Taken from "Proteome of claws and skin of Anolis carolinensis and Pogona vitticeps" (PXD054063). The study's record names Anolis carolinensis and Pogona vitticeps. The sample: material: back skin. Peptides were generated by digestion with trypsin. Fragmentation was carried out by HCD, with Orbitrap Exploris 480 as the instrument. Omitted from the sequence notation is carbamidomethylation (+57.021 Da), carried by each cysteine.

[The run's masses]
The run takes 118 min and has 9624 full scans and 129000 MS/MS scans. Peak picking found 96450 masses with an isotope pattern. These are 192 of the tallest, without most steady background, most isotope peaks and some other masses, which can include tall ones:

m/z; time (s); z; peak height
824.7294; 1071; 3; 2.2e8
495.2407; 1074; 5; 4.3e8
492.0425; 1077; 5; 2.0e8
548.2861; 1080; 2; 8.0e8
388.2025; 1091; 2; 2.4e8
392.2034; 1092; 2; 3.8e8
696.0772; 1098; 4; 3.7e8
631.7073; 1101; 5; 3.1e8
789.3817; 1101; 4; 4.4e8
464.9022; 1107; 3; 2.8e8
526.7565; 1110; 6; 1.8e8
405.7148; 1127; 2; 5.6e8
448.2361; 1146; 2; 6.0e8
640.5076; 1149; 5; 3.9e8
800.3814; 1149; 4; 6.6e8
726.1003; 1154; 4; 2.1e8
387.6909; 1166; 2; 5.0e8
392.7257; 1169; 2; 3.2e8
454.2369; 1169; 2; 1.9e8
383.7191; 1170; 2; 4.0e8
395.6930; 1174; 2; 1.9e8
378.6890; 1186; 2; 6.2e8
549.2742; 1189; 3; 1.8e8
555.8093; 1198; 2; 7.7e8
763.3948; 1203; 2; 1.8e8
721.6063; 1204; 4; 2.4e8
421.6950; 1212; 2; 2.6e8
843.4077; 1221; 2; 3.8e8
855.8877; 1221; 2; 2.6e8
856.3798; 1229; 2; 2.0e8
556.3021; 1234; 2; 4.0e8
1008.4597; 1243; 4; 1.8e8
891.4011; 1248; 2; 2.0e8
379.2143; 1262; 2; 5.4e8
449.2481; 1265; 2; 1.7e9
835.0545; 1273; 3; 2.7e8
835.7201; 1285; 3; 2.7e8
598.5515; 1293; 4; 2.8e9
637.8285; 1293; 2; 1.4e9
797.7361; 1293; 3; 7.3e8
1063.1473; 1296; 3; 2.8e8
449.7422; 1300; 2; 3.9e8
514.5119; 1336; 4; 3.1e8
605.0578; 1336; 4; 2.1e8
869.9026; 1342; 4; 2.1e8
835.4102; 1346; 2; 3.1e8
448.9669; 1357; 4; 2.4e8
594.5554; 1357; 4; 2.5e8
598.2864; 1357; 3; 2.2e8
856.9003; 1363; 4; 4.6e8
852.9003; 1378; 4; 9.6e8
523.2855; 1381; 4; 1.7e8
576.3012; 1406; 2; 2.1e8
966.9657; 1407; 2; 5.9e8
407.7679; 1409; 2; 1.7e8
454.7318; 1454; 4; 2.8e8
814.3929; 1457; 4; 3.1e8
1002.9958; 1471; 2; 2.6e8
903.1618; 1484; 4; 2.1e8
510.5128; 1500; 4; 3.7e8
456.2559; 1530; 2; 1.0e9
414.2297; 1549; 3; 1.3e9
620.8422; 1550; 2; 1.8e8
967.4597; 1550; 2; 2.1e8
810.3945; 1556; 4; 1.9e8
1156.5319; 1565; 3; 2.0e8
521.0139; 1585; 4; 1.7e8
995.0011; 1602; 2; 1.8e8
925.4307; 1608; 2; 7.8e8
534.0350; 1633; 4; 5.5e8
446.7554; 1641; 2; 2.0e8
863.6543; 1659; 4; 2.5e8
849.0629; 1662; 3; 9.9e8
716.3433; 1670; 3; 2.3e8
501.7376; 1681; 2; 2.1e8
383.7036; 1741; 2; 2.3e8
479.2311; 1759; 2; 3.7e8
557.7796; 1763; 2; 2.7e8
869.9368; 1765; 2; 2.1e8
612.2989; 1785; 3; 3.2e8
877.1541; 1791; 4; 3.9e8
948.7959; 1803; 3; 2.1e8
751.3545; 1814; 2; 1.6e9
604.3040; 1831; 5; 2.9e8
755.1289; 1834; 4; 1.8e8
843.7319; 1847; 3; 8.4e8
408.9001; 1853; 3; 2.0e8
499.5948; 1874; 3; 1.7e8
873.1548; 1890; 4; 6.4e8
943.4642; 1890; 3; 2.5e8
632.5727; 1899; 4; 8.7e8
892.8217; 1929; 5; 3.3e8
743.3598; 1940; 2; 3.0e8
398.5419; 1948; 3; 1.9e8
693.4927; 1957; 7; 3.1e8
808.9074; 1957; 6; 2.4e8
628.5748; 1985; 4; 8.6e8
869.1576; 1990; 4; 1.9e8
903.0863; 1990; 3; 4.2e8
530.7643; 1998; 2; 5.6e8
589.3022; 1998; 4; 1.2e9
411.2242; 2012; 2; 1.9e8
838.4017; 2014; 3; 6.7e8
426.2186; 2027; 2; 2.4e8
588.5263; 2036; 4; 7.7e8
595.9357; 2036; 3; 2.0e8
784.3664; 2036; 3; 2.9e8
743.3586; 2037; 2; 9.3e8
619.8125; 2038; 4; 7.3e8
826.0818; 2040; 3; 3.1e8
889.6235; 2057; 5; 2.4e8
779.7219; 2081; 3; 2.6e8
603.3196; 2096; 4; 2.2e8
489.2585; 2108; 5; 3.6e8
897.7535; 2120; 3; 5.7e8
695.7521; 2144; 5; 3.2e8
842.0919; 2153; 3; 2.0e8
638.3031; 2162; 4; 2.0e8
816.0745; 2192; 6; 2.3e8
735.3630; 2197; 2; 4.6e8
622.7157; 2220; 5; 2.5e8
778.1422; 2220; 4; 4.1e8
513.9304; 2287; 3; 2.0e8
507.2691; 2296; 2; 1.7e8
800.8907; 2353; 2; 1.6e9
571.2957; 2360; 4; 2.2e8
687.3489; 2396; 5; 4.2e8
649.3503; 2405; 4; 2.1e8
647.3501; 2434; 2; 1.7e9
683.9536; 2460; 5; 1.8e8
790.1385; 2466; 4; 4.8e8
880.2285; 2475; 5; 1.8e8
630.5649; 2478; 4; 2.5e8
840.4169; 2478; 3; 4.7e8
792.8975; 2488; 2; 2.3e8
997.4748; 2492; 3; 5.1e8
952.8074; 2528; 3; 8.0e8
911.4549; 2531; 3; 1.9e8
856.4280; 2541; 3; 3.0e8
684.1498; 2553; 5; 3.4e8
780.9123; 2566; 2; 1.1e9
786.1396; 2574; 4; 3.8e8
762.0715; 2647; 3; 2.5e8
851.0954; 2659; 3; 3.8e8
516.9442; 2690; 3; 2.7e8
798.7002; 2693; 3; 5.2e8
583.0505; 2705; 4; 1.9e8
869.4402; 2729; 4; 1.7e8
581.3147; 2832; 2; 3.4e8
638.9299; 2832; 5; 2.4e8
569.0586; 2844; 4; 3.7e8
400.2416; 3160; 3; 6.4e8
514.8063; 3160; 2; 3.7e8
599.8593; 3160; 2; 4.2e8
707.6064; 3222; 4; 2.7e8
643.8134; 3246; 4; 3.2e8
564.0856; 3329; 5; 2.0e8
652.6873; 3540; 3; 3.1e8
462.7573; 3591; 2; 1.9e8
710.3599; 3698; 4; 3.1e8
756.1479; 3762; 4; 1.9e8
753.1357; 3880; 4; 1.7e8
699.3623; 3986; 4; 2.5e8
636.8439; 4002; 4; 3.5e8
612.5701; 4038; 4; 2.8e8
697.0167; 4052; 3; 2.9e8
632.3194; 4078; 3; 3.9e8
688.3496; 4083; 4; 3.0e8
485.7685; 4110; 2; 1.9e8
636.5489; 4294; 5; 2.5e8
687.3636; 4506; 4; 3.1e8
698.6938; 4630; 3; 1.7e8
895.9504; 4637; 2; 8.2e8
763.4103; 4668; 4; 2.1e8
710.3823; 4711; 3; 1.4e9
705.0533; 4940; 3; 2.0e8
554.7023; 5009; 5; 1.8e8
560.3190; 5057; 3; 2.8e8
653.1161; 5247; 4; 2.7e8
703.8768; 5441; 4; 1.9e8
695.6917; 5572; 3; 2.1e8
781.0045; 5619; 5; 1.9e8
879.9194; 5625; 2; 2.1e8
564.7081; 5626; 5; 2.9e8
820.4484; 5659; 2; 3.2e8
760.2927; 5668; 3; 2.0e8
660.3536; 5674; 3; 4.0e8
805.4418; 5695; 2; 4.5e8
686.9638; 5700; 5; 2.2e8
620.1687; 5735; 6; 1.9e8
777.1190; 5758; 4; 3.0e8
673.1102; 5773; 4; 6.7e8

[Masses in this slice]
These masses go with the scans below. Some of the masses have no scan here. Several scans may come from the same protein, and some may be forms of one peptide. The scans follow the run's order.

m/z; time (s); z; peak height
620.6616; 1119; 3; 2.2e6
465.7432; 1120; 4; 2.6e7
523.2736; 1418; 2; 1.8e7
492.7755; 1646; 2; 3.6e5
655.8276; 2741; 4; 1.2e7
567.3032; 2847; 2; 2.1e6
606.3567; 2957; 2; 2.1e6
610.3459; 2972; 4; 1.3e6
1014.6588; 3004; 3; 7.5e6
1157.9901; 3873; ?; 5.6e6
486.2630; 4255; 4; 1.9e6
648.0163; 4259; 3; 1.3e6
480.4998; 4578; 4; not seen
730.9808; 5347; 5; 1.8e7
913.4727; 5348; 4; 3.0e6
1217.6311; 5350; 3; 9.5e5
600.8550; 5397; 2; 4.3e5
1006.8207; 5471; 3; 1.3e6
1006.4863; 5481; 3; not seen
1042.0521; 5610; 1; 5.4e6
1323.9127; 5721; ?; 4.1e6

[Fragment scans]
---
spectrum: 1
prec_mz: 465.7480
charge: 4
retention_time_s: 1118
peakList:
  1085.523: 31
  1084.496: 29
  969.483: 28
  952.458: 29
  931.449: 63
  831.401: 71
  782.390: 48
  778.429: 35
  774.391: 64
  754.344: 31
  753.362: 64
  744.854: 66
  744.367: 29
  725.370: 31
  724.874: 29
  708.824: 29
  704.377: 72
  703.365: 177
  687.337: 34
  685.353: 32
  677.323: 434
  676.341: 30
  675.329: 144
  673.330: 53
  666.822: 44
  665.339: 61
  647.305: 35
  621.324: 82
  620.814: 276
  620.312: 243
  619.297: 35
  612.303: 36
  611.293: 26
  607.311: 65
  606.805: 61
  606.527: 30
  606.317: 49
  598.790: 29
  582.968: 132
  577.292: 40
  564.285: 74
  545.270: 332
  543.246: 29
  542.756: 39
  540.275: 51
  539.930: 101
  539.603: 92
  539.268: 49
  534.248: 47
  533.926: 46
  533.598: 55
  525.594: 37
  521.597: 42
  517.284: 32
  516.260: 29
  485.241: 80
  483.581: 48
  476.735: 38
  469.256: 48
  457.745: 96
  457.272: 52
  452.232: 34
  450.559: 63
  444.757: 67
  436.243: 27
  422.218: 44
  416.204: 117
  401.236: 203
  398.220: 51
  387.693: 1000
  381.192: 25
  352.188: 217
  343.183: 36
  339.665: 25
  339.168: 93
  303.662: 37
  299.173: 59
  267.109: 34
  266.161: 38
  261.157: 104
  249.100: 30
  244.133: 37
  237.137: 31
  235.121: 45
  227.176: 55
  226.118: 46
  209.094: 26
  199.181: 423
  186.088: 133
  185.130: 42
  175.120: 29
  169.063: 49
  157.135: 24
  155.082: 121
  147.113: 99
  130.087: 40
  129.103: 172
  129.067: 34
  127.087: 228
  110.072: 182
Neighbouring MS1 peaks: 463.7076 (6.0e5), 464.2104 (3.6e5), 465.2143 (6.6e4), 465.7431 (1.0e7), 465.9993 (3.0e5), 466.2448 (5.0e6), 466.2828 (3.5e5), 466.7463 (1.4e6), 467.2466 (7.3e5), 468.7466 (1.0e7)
Top candidate: LIANVHKDEHPHAHNK (prob. 99%)
Peaks accounted for:
110.07 → immonium H
129.10 → y1-H2O
130.09 → y1-NH3
147.11 → y1
199.18 → a2
227.18 → b2
244.13 → y2-NH3
261.16 → y2
299.17 → int IAN
303.66 → y5++
352.19 → y6++
381.19 → y3-NH3
398.22 → y3
422.22 → int ANVH
450.56 → y11+++
452.23 → y4-NH3
469.26 → y4
476.74 → y8-NH3++
483.58 → y12+++
485.24 → y8++
521.60 → y13+++
534.25 → y9-NH3++
542.76 → y9++
545.27 → y14+++
582.97 → y15+++
606.32 → y5
606.81 → y10++
607.31 → y10++ M+1
666.82 → y11-NH3++
675.33 → y11++
703.37 → y6
724.87 → y12++
725.37 → y12++ M+1
952.46 → y8-NH3
969.48 → y8
1084.50 → y9

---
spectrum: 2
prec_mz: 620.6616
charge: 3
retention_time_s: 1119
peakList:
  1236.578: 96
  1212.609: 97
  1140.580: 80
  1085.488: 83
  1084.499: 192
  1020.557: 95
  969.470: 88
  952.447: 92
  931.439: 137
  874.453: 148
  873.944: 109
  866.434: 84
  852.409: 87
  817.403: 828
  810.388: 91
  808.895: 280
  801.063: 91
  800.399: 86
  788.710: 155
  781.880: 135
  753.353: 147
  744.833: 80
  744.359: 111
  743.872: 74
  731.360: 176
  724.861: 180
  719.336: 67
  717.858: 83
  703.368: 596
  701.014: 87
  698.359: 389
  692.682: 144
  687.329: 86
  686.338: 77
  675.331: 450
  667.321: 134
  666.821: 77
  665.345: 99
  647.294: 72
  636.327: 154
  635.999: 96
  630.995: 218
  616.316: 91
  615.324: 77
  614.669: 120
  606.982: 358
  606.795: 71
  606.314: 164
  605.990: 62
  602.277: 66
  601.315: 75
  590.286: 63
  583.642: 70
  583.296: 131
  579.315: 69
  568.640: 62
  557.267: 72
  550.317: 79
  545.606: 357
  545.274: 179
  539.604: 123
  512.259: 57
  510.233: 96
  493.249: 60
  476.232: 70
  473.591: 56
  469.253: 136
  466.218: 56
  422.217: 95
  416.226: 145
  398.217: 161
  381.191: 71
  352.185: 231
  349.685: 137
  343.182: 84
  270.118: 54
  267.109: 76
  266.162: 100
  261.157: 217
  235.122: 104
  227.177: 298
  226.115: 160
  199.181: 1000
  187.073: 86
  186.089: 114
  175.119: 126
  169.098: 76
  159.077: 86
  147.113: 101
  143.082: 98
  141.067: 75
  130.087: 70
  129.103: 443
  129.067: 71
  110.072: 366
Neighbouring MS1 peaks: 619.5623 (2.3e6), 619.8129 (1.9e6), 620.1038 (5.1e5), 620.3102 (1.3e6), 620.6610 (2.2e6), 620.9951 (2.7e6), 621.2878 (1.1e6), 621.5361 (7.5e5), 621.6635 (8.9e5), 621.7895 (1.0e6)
The same neutral mass as scan 1, in a different charge state and at about the same time. Recurring here: scan 1's y6, y6++, y8, y9, y10++, y11++, y12++ and y14+++.
Top candidate: LIANVHKDEHPHAHNK (prob. 99%)
Peaks accounted for:
110.07 → immonium H
129.10 → y1-H2O
130.09 → y1-NH3
147.11 → y1
186.09 → int AN
199.18 → a2
227.18 → b2
235.12 → int HP
261.16 → y2
266.16 → int HK
267.11 → int EH
352.19 → y6++
381.19 → y3-NH3
398.22 → y3
422.22 → int ANVH
469.25 → y4
476.23 → y8-H2O++
510.23 → int HKDE
545.27 → y14+++
579.32 → b10++
606.31 → y5
606.80 → y10++
666.82 → y11-NH3++
675.33 → y11++
686.34 → y6-NH3
703.37 → y6
724.86 → y12++
781.88 → y13++
808.90 → y14-NH3++
817.40 → y14++
873.94 → y15++
874.45 → y15++ M+1
952.45 → y8-NH3
969.47 → y8
1020.56 → b9
1084.50 → y9
1140.58 → b10-NH3
1212.61 → y10

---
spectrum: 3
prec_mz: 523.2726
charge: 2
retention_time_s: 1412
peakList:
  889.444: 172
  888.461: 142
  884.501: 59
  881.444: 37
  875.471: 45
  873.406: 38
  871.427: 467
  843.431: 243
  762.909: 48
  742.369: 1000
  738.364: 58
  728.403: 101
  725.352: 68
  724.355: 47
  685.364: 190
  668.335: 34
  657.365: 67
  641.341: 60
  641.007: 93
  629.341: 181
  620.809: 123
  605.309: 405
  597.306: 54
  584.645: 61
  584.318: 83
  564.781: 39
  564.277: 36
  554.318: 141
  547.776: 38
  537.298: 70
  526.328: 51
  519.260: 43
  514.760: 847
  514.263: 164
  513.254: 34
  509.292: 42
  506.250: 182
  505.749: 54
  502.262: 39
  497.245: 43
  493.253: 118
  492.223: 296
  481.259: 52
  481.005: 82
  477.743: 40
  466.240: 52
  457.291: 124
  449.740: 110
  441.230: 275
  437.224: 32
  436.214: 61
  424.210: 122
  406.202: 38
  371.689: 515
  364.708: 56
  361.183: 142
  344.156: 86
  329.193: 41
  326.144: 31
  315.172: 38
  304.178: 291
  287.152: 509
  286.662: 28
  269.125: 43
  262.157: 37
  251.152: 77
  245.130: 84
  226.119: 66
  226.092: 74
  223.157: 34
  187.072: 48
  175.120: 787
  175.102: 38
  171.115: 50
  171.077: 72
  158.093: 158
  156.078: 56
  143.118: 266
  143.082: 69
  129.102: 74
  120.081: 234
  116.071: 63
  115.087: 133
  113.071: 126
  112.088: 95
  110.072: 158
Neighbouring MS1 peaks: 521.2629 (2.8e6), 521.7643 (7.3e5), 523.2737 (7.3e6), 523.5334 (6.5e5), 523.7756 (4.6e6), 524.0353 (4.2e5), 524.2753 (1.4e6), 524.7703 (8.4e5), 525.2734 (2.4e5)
Top candidate: FRHLMGER (prob. 99%)
Peaks accounted for:
110.07 → immonium H
112.09 → immonium R-NH3
120.08 → immonium F
158.09 → y1-NH3
175.12 → y1
187.07 → int GE
223.16 → int HL-CO
245.13 → int LM
251.15 → int HL
287.15 → b2-NH3
304.18 → b2
344.16 → y3-NH3
361.18 → y3
371.69 → b6++
424.21 → b3-NH3
436.21 → b7++
441.23 → b3
449.74 → y7++
492.22 → y4
514.26 → precursor-H2O++
514.76 → precursor-NH3++
526.33 → a4
537.30 → b4-NH3
554.32 → b4
605.31 → y5
657.37 → a5
668.34 → b5-NH3
685.36 → b5
724.36 → y6-H2O
725.35 → b6-NH3
742.37 → b6
843.43 → a7
871.43 → b7
881.44 → y7-NH3

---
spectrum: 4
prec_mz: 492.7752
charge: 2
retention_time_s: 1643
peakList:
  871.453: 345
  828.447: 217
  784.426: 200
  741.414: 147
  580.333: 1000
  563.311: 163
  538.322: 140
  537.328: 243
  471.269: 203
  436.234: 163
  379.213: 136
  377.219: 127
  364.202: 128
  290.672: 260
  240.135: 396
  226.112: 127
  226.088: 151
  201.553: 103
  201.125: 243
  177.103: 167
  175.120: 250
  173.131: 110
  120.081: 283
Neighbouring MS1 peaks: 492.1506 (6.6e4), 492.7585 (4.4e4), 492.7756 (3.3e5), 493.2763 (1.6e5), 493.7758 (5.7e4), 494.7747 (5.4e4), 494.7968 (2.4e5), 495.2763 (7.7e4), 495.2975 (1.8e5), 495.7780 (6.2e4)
Top candidate: ISGFPK[+43.0058]HR (prob. 90%)
Peaks accounted for:
120.08 → immonium F
173.13 → a2
175.12 → y1
201.13 → b2
240.14 → b3-H2O
290.67 → y4++
364.20 → y5++
436.23 → y7++
563.31 → y4-NH3
580.33 → y4
784.43 → y6
871.45 → y7

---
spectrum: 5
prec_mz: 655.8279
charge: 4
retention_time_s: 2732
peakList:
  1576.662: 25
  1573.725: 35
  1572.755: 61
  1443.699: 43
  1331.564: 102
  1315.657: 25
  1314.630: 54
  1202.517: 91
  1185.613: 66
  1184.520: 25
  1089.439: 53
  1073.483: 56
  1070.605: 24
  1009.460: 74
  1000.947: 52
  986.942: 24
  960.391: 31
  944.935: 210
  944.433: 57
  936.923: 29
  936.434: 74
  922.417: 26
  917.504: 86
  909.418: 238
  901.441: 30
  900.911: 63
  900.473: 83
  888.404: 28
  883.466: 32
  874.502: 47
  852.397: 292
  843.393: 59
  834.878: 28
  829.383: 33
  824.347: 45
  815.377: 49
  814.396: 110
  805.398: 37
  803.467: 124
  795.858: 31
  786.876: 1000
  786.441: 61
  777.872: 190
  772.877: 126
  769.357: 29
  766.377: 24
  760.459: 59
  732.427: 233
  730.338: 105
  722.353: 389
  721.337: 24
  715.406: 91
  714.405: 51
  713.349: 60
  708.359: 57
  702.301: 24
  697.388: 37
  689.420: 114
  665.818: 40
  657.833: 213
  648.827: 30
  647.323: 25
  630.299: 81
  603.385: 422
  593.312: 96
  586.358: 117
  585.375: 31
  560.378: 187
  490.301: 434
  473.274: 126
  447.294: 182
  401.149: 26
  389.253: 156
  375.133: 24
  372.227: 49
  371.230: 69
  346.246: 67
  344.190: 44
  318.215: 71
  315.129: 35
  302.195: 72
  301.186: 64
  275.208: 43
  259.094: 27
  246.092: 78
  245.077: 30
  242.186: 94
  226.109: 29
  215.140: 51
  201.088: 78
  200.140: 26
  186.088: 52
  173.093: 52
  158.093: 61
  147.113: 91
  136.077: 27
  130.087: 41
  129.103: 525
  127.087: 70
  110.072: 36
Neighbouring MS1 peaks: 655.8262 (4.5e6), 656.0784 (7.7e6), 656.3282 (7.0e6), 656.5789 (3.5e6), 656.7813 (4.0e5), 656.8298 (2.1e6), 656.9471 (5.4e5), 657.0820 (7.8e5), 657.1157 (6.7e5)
Top candidate: NDIVM[+15.9949]PRHGYMLENMISQLSQK (prob. 35%); NDIVMPRHGYM[+15.9949]LENMISQLSQK (prob. 30%)
Fragments explained for the first candidate:
110.07 → immonium H
129.10 → y1-H2O
130.09 → y1-NH3
136.08 → immonium Y
147.11 → y1
173.09 → y3-NH3++
344.19 → y3-H2O
665.82 → b11++
713.35 → b12-H2O++
722.35 → b12++
777.87 → b13-H2O++
786.44 → y7-NH3
786.88 → b13++
803.47 → y7
834.88 → b14-H2O++
900.91 → b15-NH3++
909.42 → b15++
1000.95 → b17-NH3++
1009.46 → b17++
1443.70 → b12
1572.76 → b13

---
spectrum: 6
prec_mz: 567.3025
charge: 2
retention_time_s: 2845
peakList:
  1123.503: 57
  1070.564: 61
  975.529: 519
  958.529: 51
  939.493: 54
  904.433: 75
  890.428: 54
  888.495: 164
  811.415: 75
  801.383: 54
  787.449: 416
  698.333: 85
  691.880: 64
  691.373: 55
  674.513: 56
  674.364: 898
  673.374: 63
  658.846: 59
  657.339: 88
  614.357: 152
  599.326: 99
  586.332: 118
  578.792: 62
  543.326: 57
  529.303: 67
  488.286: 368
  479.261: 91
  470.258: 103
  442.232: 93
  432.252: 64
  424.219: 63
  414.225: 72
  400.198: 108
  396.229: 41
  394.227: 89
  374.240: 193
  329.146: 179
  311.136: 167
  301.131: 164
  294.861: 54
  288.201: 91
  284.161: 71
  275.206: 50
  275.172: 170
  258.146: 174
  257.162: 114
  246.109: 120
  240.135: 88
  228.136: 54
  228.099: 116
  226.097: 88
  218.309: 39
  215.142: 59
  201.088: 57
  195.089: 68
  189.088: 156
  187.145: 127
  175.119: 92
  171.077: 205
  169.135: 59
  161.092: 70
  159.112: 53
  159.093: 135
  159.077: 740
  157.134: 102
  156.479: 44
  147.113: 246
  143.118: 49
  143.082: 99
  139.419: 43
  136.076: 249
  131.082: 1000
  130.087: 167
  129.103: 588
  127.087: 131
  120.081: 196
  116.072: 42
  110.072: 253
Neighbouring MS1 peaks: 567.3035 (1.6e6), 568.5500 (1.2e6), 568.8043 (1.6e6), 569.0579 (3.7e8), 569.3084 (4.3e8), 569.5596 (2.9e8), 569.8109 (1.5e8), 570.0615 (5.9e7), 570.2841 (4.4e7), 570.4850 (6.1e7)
Top candidate: SASTLWNVQK (prob. 99%)
Peaks accounted for:
129.10 → y1-H2O
130.09 → y1-NH3
131.08 → a2
147.11 → y1
159.08 → b2
159.09 → immonium W
161.09 → int ST-CO
171.08 → int ST-H2O
187.15 → int TL-CO
189.09 → int ST
215.14 → int TL
228.10 → b3-H2O
228.14 → int VQ
246.11 → b3
257.16 → y2-H2O
258.15 → y2-NH3
275.17 → y2
301.13 → int WN
329.15 → b4-H2O
374.24 → y3
394.23 → y6++
400.20 → int WNV
442.23 → b5-H2O
479.26 → y8-H2O++
488.29 → y4
657.34 → y5-NH3
674.36 → y5
787.45 → y6
888.50 → y7
975.53 → y8

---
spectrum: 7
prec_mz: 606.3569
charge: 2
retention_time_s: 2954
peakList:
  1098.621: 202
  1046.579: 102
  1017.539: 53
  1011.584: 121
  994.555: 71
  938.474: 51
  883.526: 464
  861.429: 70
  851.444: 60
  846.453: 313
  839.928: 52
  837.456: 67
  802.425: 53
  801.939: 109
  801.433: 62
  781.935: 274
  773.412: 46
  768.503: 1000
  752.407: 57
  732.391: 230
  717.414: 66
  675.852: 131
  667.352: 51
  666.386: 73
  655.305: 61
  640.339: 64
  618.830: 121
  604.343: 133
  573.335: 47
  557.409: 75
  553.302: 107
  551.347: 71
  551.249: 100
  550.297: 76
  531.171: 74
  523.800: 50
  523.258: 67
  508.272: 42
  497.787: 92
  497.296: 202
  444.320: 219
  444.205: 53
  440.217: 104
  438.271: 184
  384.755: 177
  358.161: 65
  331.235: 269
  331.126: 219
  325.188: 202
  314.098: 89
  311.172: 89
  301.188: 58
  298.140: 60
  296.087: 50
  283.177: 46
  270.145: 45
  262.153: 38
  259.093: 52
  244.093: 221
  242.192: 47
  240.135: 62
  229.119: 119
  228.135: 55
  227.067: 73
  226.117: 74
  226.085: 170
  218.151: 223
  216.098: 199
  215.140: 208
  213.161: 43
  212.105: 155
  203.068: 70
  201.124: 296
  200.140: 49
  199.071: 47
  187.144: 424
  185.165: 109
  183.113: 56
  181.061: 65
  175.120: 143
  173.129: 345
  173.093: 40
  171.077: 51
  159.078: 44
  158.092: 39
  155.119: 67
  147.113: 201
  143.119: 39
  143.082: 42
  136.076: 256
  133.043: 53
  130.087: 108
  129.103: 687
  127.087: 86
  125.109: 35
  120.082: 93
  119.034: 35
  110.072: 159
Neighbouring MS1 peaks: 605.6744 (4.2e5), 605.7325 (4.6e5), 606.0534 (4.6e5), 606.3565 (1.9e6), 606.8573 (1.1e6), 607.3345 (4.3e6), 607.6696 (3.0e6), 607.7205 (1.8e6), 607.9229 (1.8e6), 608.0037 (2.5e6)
Top candidate: LSQDPNIIIAK (prob. 99%)
Peaks accounted for:
129.10 → y1-H2O
130.09 → y1-NH3
147.11 → y1
173.13 → a2
183.11 → b2-H2O
200.14 → y2-H2O
201.12 → b2
218.15 → y2
301.19 → a3
311.17 → b3-H2O
325.19 → int PNI
331.13 → int SQD
331.24 → y3
384.76 → y7++
438.27 → int PNII
440.22 → int DPNI
444.21 → b4
444.32 → y4
497.30 → y9-H2O++
497.79 → y9-NH3++
523.26 → b5-H2O
557.41 → y5
655.31 → b6
768.50 → y7
883.53 → y8
994.56 → b9
1011.58 → y9
1098.62 → y10

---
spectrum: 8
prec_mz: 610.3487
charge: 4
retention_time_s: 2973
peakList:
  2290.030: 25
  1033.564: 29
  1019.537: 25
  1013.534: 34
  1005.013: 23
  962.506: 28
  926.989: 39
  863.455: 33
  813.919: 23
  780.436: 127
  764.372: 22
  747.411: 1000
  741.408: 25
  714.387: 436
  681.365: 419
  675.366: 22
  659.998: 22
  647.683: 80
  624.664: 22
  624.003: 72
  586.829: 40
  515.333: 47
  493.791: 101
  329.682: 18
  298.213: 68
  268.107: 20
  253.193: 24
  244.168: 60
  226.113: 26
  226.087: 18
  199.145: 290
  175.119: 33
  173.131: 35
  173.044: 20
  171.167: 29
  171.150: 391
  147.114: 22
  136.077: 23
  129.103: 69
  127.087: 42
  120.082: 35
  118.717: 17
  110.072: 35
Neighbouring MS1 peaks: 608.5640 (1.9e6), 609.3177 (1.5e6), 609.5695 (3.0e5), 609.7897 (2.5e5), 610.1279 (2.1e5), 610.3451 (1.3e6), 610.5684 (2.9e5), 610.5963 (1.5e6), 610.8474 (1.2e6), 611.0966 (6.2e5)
Top candidate: VVVVTAGVRQQEGESRLDLVQR (prob. 90%)
Peaks accounted for:
171.15 → a2
175.12 → y1
199.15 → b2
298.21 → b3
493.79 → y8++
515.33 → y4
586.83 → y10++
624.00 → y16+++
647.68 → y17+++
681.37 → y18+++
714.39 → y19+++
747.41 → y20+++
780.44 → y21+++
926.99 → y16-NH3++

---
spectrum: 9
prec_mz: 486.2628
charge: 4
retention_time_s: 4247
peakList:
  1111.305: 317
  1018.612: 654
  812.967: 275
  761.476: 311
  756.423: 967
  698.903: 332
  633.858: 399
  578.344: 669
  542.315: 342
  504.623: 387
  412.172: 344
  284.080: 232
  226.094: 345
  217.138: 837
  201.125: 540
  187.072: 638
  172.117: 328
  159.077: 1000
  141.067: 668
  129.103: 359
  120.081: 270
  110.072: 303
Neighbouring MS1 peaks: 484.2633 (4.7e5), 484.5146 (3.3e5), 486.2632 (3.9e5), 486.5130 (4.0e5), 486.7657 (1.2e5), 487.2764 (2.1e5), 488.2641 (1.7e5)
Top candidate: GEMLDLQHGSLFLRTPK (prob. 90%)
Peaks accounted for:
110.07 → immonium H
120.08 → immonium F
129.10 → y1-H2O
159.08 → a2
187.07 → b2
201.13 → int SL
504.62 → y13+++
542.32 → y14+++
578.34 → y10++
633.86 → y11-NH3++
698.90 → y12++
756.42 → y13++
761.48 → y6
812.97 → y14++
1018.61 → y9

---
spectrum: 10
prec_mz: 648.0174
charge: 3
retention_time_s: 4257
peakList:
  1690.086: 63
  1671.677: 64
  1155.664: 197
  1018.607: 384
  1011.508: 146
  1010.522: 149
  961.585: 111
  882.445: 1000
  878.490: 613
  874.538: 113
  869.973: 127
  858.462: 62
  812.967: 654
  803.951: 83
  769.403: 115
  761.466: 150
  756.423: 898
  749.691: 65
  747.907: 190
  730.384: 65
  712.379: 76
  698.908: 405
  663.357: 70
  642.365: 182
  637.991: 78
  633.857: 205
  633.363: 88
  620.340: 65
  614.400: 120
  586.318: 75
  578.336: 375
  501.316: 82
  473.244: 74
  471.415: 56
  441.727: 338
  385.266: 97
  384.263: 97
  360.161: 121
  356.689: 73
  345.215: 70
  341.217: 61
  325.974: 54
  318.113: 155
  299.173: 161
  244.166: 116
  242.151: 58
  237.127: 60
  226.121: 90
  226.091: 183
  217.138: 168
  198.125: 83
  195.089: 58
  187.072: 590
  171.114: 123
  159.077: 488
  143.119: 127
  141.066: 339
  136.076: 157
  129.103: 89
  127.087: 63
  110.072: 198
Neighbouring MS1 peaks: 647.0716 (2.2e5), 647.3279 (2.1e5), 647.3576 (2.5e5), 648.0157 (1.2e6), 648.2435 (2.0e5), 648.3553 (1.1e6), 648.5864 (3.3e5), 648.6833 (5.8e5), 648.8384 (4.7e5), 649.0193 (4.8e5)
The same neutral mass as scan 9, at another charge and at about the same time. The peaks in common include that scan's b2, y6, y9, y10++, y12++, y13++ and y14++.
Top candidate: GEMLDLQHGSLFLRTPK (prob. 99%)
Peaks accounted for:
110.07 → immonium H
129.10 → y1-H2O
159.08 → a2
187.07 → b2
195.09 → int HG
242.15 → int LQ
244.17 → y2
318.11 → b3
345.22 → y3
360.16 → int MLD
473.24 → int MLDL
501.32 → y4
578.34 → y10++
614.40 → y5
633.36 → y11-H2O++
633.86 → y11-NH3++
642.37 → y11++
698.91 → y12++
747.91 → y13-NH3++
756.42 → y13++
761.47 → y6
803.95 → y14-H2O++
812.97 → y14++
869.97 → y15-NH3++
878.49 → y15++
961.59 → y8
1018.61 → y9
1155.66 → y10

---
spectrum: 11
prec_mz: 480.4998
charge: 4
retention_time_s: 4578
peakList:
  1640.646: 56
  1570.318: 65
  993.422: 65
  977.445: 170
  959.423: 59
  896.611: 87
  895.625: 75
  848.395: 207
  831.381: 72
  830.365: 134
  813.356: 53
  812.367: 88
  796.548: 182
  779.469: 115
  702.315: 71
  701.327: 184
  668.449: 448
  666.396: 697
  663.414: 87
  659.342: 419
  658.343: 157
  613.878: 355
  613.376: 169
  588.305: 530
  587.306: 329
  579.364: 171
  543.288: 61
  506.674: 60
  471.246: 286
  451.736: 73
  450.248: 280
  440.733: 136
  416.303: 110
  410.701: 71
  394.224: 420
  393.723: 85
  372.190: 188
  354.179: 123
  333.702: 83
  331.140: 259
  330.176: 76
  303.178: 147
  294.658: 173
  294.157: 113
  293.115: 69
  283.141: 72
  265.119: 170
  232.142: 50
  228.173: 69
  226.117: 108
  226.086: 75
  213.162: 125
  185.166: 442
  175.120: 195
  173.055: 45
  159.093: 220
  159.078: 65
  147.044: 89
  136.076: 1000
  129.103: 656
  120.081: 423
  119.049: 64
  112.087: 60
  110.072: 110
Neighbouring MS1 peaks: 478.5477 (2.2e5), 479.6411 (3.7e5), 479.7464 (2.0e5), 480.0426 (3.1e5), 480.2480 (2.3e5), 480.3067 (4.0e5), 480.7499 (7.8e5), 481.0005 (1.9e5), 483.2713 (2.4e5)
Top candidate: YEGGREVSDFISYLKR (prob. 90%)
Peaks accounted for:
112.09 → immonium R-NH3
120.08 → immonium F
136.08 → immonium Y
175.12 → y1
265.12 → a2
293.12 → b2
333.70 → y5++
416.30 → y3
579.36 → y4
666.40 → y5

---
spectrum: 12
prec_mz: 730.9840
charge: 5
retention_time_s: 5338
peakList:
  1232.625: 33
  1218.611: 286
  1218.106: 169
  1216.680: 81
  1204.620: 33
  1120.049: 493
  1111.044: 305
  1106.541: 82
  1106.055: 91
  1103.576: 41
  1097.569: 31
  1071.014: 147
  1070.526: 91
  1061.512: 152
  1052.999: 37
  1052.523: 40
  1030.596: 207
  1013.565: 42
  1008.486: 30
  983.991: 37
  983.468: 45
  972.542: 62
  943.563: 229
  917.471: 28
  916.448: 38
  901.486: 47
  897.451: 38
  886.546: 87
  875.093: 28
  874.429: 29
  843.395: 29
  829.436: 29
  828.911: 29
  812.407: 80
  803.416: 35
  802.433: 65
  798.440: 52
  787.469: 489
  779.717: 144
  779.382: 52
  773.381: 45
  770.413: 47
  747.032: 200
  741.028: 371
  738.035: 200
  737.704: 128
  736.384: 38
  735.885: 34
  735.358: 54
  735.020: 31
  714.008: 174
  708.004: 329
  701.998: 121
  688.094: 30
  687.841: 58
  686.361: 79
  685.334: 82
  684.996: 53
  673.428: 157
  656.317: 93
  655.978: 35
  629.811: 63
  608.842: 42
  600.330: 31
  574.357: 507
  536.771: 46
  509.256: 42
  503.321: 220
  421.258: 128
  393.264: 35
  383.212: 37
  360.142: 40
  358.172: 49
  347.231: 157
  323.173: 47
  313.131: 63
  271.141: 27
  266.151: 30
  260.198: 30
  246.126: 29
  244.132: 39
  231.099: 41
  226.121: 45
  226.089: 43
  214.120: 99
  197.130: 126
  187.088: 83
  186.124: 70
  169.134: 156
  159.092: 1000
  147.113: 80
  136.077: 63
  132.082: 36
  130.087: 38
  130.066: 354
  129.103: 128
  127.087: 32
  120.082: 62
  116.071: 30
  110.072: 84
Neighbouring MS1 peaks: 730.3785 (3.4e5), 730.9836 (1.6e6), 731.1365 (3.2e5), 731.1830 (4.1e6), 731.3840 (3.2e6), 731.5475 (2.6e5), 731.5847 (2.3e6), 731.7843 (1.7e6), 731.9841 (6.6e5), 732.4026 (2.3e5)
Top candidate: LGIHPLSCHGWIVGEHGDSSVPVWSGVNVAGVSLK (prob. 99%)
Peaks accounted for:
110.07 → immonium H
129.10 → y1-H2O
130.09 → y1-NH3
147.11 → y1
159.09 → immonium W
169.13 → int VP-CO
186.12 → int VN-CO
197.13 → int VP
214.12 → int VN
226.12 → int SGV-H2O
244.13 → int SGV
260.20 → y2
271.14 → int GVN
347.23 → y3
358.17 → int SGVN
383.21 → int PVW
393.26 → a4
421.26 → b4
503.32 → y5
536.77 → b10++
574.36 → y6
600.33 → y12-NH3++
608.84 → y12++
629.81 → b11++
655.98 → b18+++
673.43 → y7
685.00 → b19+++
685.33 → b19+++ M+1
686.36 → b12++
714.01 → b20+++
735.89 → b13++
736.38 → b13++ M+1
747.03 → b21+++
779.38 → b22+++
787.47 → y8
812.41 → b23+++
828.91 → b15++
874.43 → b24+++
886.55 → y9
897.45 → b16++
943.56 → y10
983.47 → b18++
1013.57 → y11-NH3
1030.60 → y11
1061.51 → b20-H2O++
1070.53 → b20++
1111.04 → b21-H2O++
1120.05 → b21++
1216.68 → y12
1218.11 → b23++
1218.61 → b23++ M+1

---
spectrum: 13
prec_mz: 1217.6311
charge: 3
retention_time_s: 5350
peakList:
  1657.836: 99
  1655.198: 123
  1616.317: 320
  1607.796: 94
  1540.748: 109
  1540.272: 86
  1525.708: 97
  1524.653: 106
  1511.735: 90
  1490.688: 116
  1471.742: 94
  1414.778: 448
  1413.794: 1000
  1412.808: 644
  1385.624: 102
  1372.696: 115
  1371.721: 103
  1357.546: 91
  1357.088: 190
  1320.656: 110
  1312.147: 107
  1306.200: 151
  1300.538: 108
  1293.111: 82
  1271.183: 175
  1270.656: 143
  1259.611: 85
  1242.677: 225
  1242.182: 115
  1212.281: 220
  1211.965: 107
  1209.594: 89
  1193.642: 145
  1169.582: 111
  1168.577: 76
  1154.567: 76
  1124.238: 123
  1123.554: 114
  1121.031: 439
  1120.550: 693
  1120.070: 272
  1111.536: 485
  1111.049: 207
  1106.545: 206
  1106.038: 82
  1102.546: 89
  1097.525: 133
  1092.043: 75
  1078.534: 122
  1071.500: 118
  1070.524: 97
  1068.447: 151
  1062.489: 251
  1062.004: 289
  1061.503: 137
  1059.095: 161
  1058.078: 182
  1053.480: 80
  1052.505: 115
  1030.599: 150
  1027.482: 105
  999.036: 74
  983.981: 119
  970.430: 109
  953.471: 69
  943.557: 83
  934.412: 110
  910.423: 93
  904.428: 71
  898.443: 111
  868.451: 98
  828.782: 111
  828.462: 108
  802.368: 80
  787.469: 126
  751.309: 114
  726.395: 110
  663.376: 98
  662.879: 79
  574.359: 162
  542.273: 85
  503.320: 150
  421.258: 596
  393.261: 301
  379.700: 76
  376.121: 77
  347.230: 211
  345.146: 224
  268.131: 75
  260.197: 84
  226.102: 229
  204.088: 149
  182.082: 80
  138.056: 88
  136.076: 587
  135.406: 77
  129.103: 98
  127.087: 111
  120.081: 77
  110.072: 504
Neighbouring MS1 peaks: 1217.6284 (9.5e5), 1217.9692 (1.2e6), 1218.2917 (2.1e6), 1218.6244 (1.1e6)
The same neutral mass as scan 12, in a different charge state and at about the same time. Shared peaks include scan 12's b20++, y2, y3, y5, y6, y8, y10 and y11.
Top candidate: LGIHPLSCHGWIVGEHGDSSVPVWSGVNVAGVSLK (prob. 90%)
Peaks accounted for:
110.07 → immonium H
129.10 → y1-H2O
260.20 → y2
347.23 → y3
393.26 → a4
421.26 → b4
503.32 → y5
574.36 → y6
787.47 → y8
943.56 → y10
1030.60 → y11
1061.50 → b20-H2O++
1062.00 → b20-H2O++ M+1
1070.52 → b20++
1111.05 → b21-H2O++
1168.58 → b22++
1211.97 → precursor-NH3+++
1371.72 → b12
1412.81 → y14

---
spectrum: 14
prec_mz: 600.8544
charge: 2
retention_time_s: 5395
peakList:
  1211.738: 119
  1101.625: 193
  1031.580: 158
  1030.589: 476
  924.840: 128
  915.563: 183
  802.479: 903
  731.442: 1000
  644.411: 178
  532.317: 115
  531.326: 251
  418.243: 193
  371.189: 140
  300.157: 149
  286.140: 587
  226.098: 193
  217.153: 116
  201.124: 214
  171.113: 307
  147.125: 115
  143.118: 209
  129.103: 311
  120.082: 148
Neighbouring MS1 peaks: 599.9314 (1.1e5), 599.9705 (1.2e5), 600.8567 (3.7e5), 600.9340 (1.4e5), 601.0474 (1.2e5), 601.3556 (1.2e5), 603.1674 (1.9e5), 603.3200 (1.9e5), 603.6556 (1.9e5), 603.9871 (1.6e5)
Top candidate: VADLASLLATAR (prob. 99%)
Peaks accounted for:
143.12 → a2
171.11 → b2
201.12 → int SL
286.14 → b3
300.16 → int ADL
418.24 → y4
531.33 → y5
644.41 → y6
731.44 → y7
802.48 → y8
915.56 → y9
1030.59 → y10
1101.63 → y11

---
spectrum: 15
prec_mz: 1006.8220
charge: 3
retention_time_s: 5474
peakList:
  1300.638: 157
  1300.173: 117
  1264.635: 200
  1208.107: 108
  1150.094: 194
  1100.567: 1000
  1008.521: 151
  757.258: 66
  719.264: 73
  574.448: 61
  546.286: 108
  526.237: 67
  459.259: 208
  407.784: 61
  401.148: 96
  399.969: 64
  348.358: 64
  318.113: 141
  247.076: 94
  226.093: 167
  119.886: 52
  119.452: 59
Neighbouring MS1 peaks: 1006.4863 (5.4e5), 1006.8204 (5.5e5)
Top candidate: MDATANDVPSPYEVRGFPTIYFSPAGSK via the M+1 peak (prob. 90%)
Peaks accounted for:
247.08 → b2
318.11 → b3
401.15 → b4-H2O
459.26 → y5
546.29 → y6
719.26 → b7
1008.52 → y18++
1100.57 → y20++
1150.09 → y21++
1264.64 → y23++

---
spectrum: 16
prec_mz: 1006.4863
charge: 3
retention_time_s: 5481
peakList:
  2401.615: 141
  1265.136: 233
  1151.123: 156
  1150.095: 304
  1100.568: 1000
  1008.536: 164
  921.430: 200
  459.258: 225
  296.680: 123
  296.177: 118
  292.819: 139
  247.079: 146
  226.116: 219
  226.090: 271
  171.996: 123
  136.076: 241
Top candidate: MDATANDVPSPYEVRGFPTIYFSPAGSK (prob. 60%)
Peaks accounted for:
136.08 → immonium Y
247.08 → b2
459.26 → y5
1100.57 → y20++
1150.10 → y21++

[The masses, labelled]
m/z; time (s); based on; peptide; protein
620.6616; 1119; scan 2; LIANVHKDEHPHAHNK; L-lactate dehydrogenase (A0A6J0V0Z8)
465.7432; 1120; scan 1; LIANVHKDEHPHAHNK; L-lactate dehydrogenase (A0A6J0V0Z8)
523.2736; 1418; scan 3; FRHLMGER; L-lactate dehydrogenase (A0A6J0V0Z8)
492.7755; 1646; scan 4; ISGFPK[+43.0058]HR; L-lactate dehydrogenase (A0A6J0V0Z8)
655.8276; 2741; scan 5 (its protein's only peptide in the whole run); NDIVM[+15.9949]PRHGYMLENMISQLSQK (only a guess); PHOSPHO2, if the peptide is right (rests on one peptide)
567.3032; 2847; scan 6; SASTLWNVQK; a variant or close relative of L-lactate dehydrogenase (A0A6J0V0Z8)
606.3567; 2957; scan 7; LSQDPNIIIAK; PDIA3
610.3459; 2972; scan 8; VVVVTAGVRQQEGESRLDLVQR; a variant or close relative of L-lactate dehydrogenase (A0A6J0V0Z8)
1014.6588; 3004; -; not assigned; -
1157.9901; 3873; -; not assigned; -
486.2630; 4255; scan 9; GEMLDLQHGSLFLRTPK; L-lactate dehydrogenase (A0A6J0V0Z8)
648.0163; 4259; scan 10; GEMLDLQHGSLFLRTPK; L-lactate dehydrogenase (A0A6J0V0Z8)
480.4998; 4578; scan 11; YEGGREVSDFISYLKR; PDIA3
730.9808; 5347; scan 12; LGIHPLSCHGWIVGEHGDSSVPVWSGVNVAGVSLK; L-lactate dehydrogenase (A0A6J0V0Z8)
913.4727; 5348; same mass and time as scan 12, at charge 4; LGIHPLSCHGWIVGEHGDSSVPVWSGVNVAGVSLK; L-lactate dehydrogenase (A0A6J0V0Z8)
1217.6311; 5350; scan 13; LGIHPLSCHGWIVGEHGDSSVPVWSGVNVAGVSLK; L-lactate dehydrogenase (A0A6J0V0Z8)
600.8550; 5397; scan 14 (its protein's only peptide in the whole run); VADLASLLATAR; GALK1 (rests on one peptide)
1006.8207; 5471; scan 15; MDATANDVPSPYEVRGFPTIYFSPAGSK via the M+1 peak; PDIA3
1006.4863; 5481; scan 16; MDATANDVPSPYEVRGFPTIYFSPAGSK (uncertain); PDIA3, if the peptide is right
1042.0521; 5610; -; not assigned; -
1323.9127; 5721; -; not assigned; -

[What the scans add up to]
- Scans 1, 2, 3, 4, 6, 8, 9, 10, 12 and 13: 7 peptides of L-lactate dehydrogenase (LOC110088549, A0A6J0V0Z8) or of its close relatives.
- Scans 7, 11 and 15: 3 peptides of Protein disulfide-isomerase (PDIA3, A0A6J0TDZ9). These scans cover residues 566-604 and 610-625 of its 651 residues. Scan 16 may belong here too.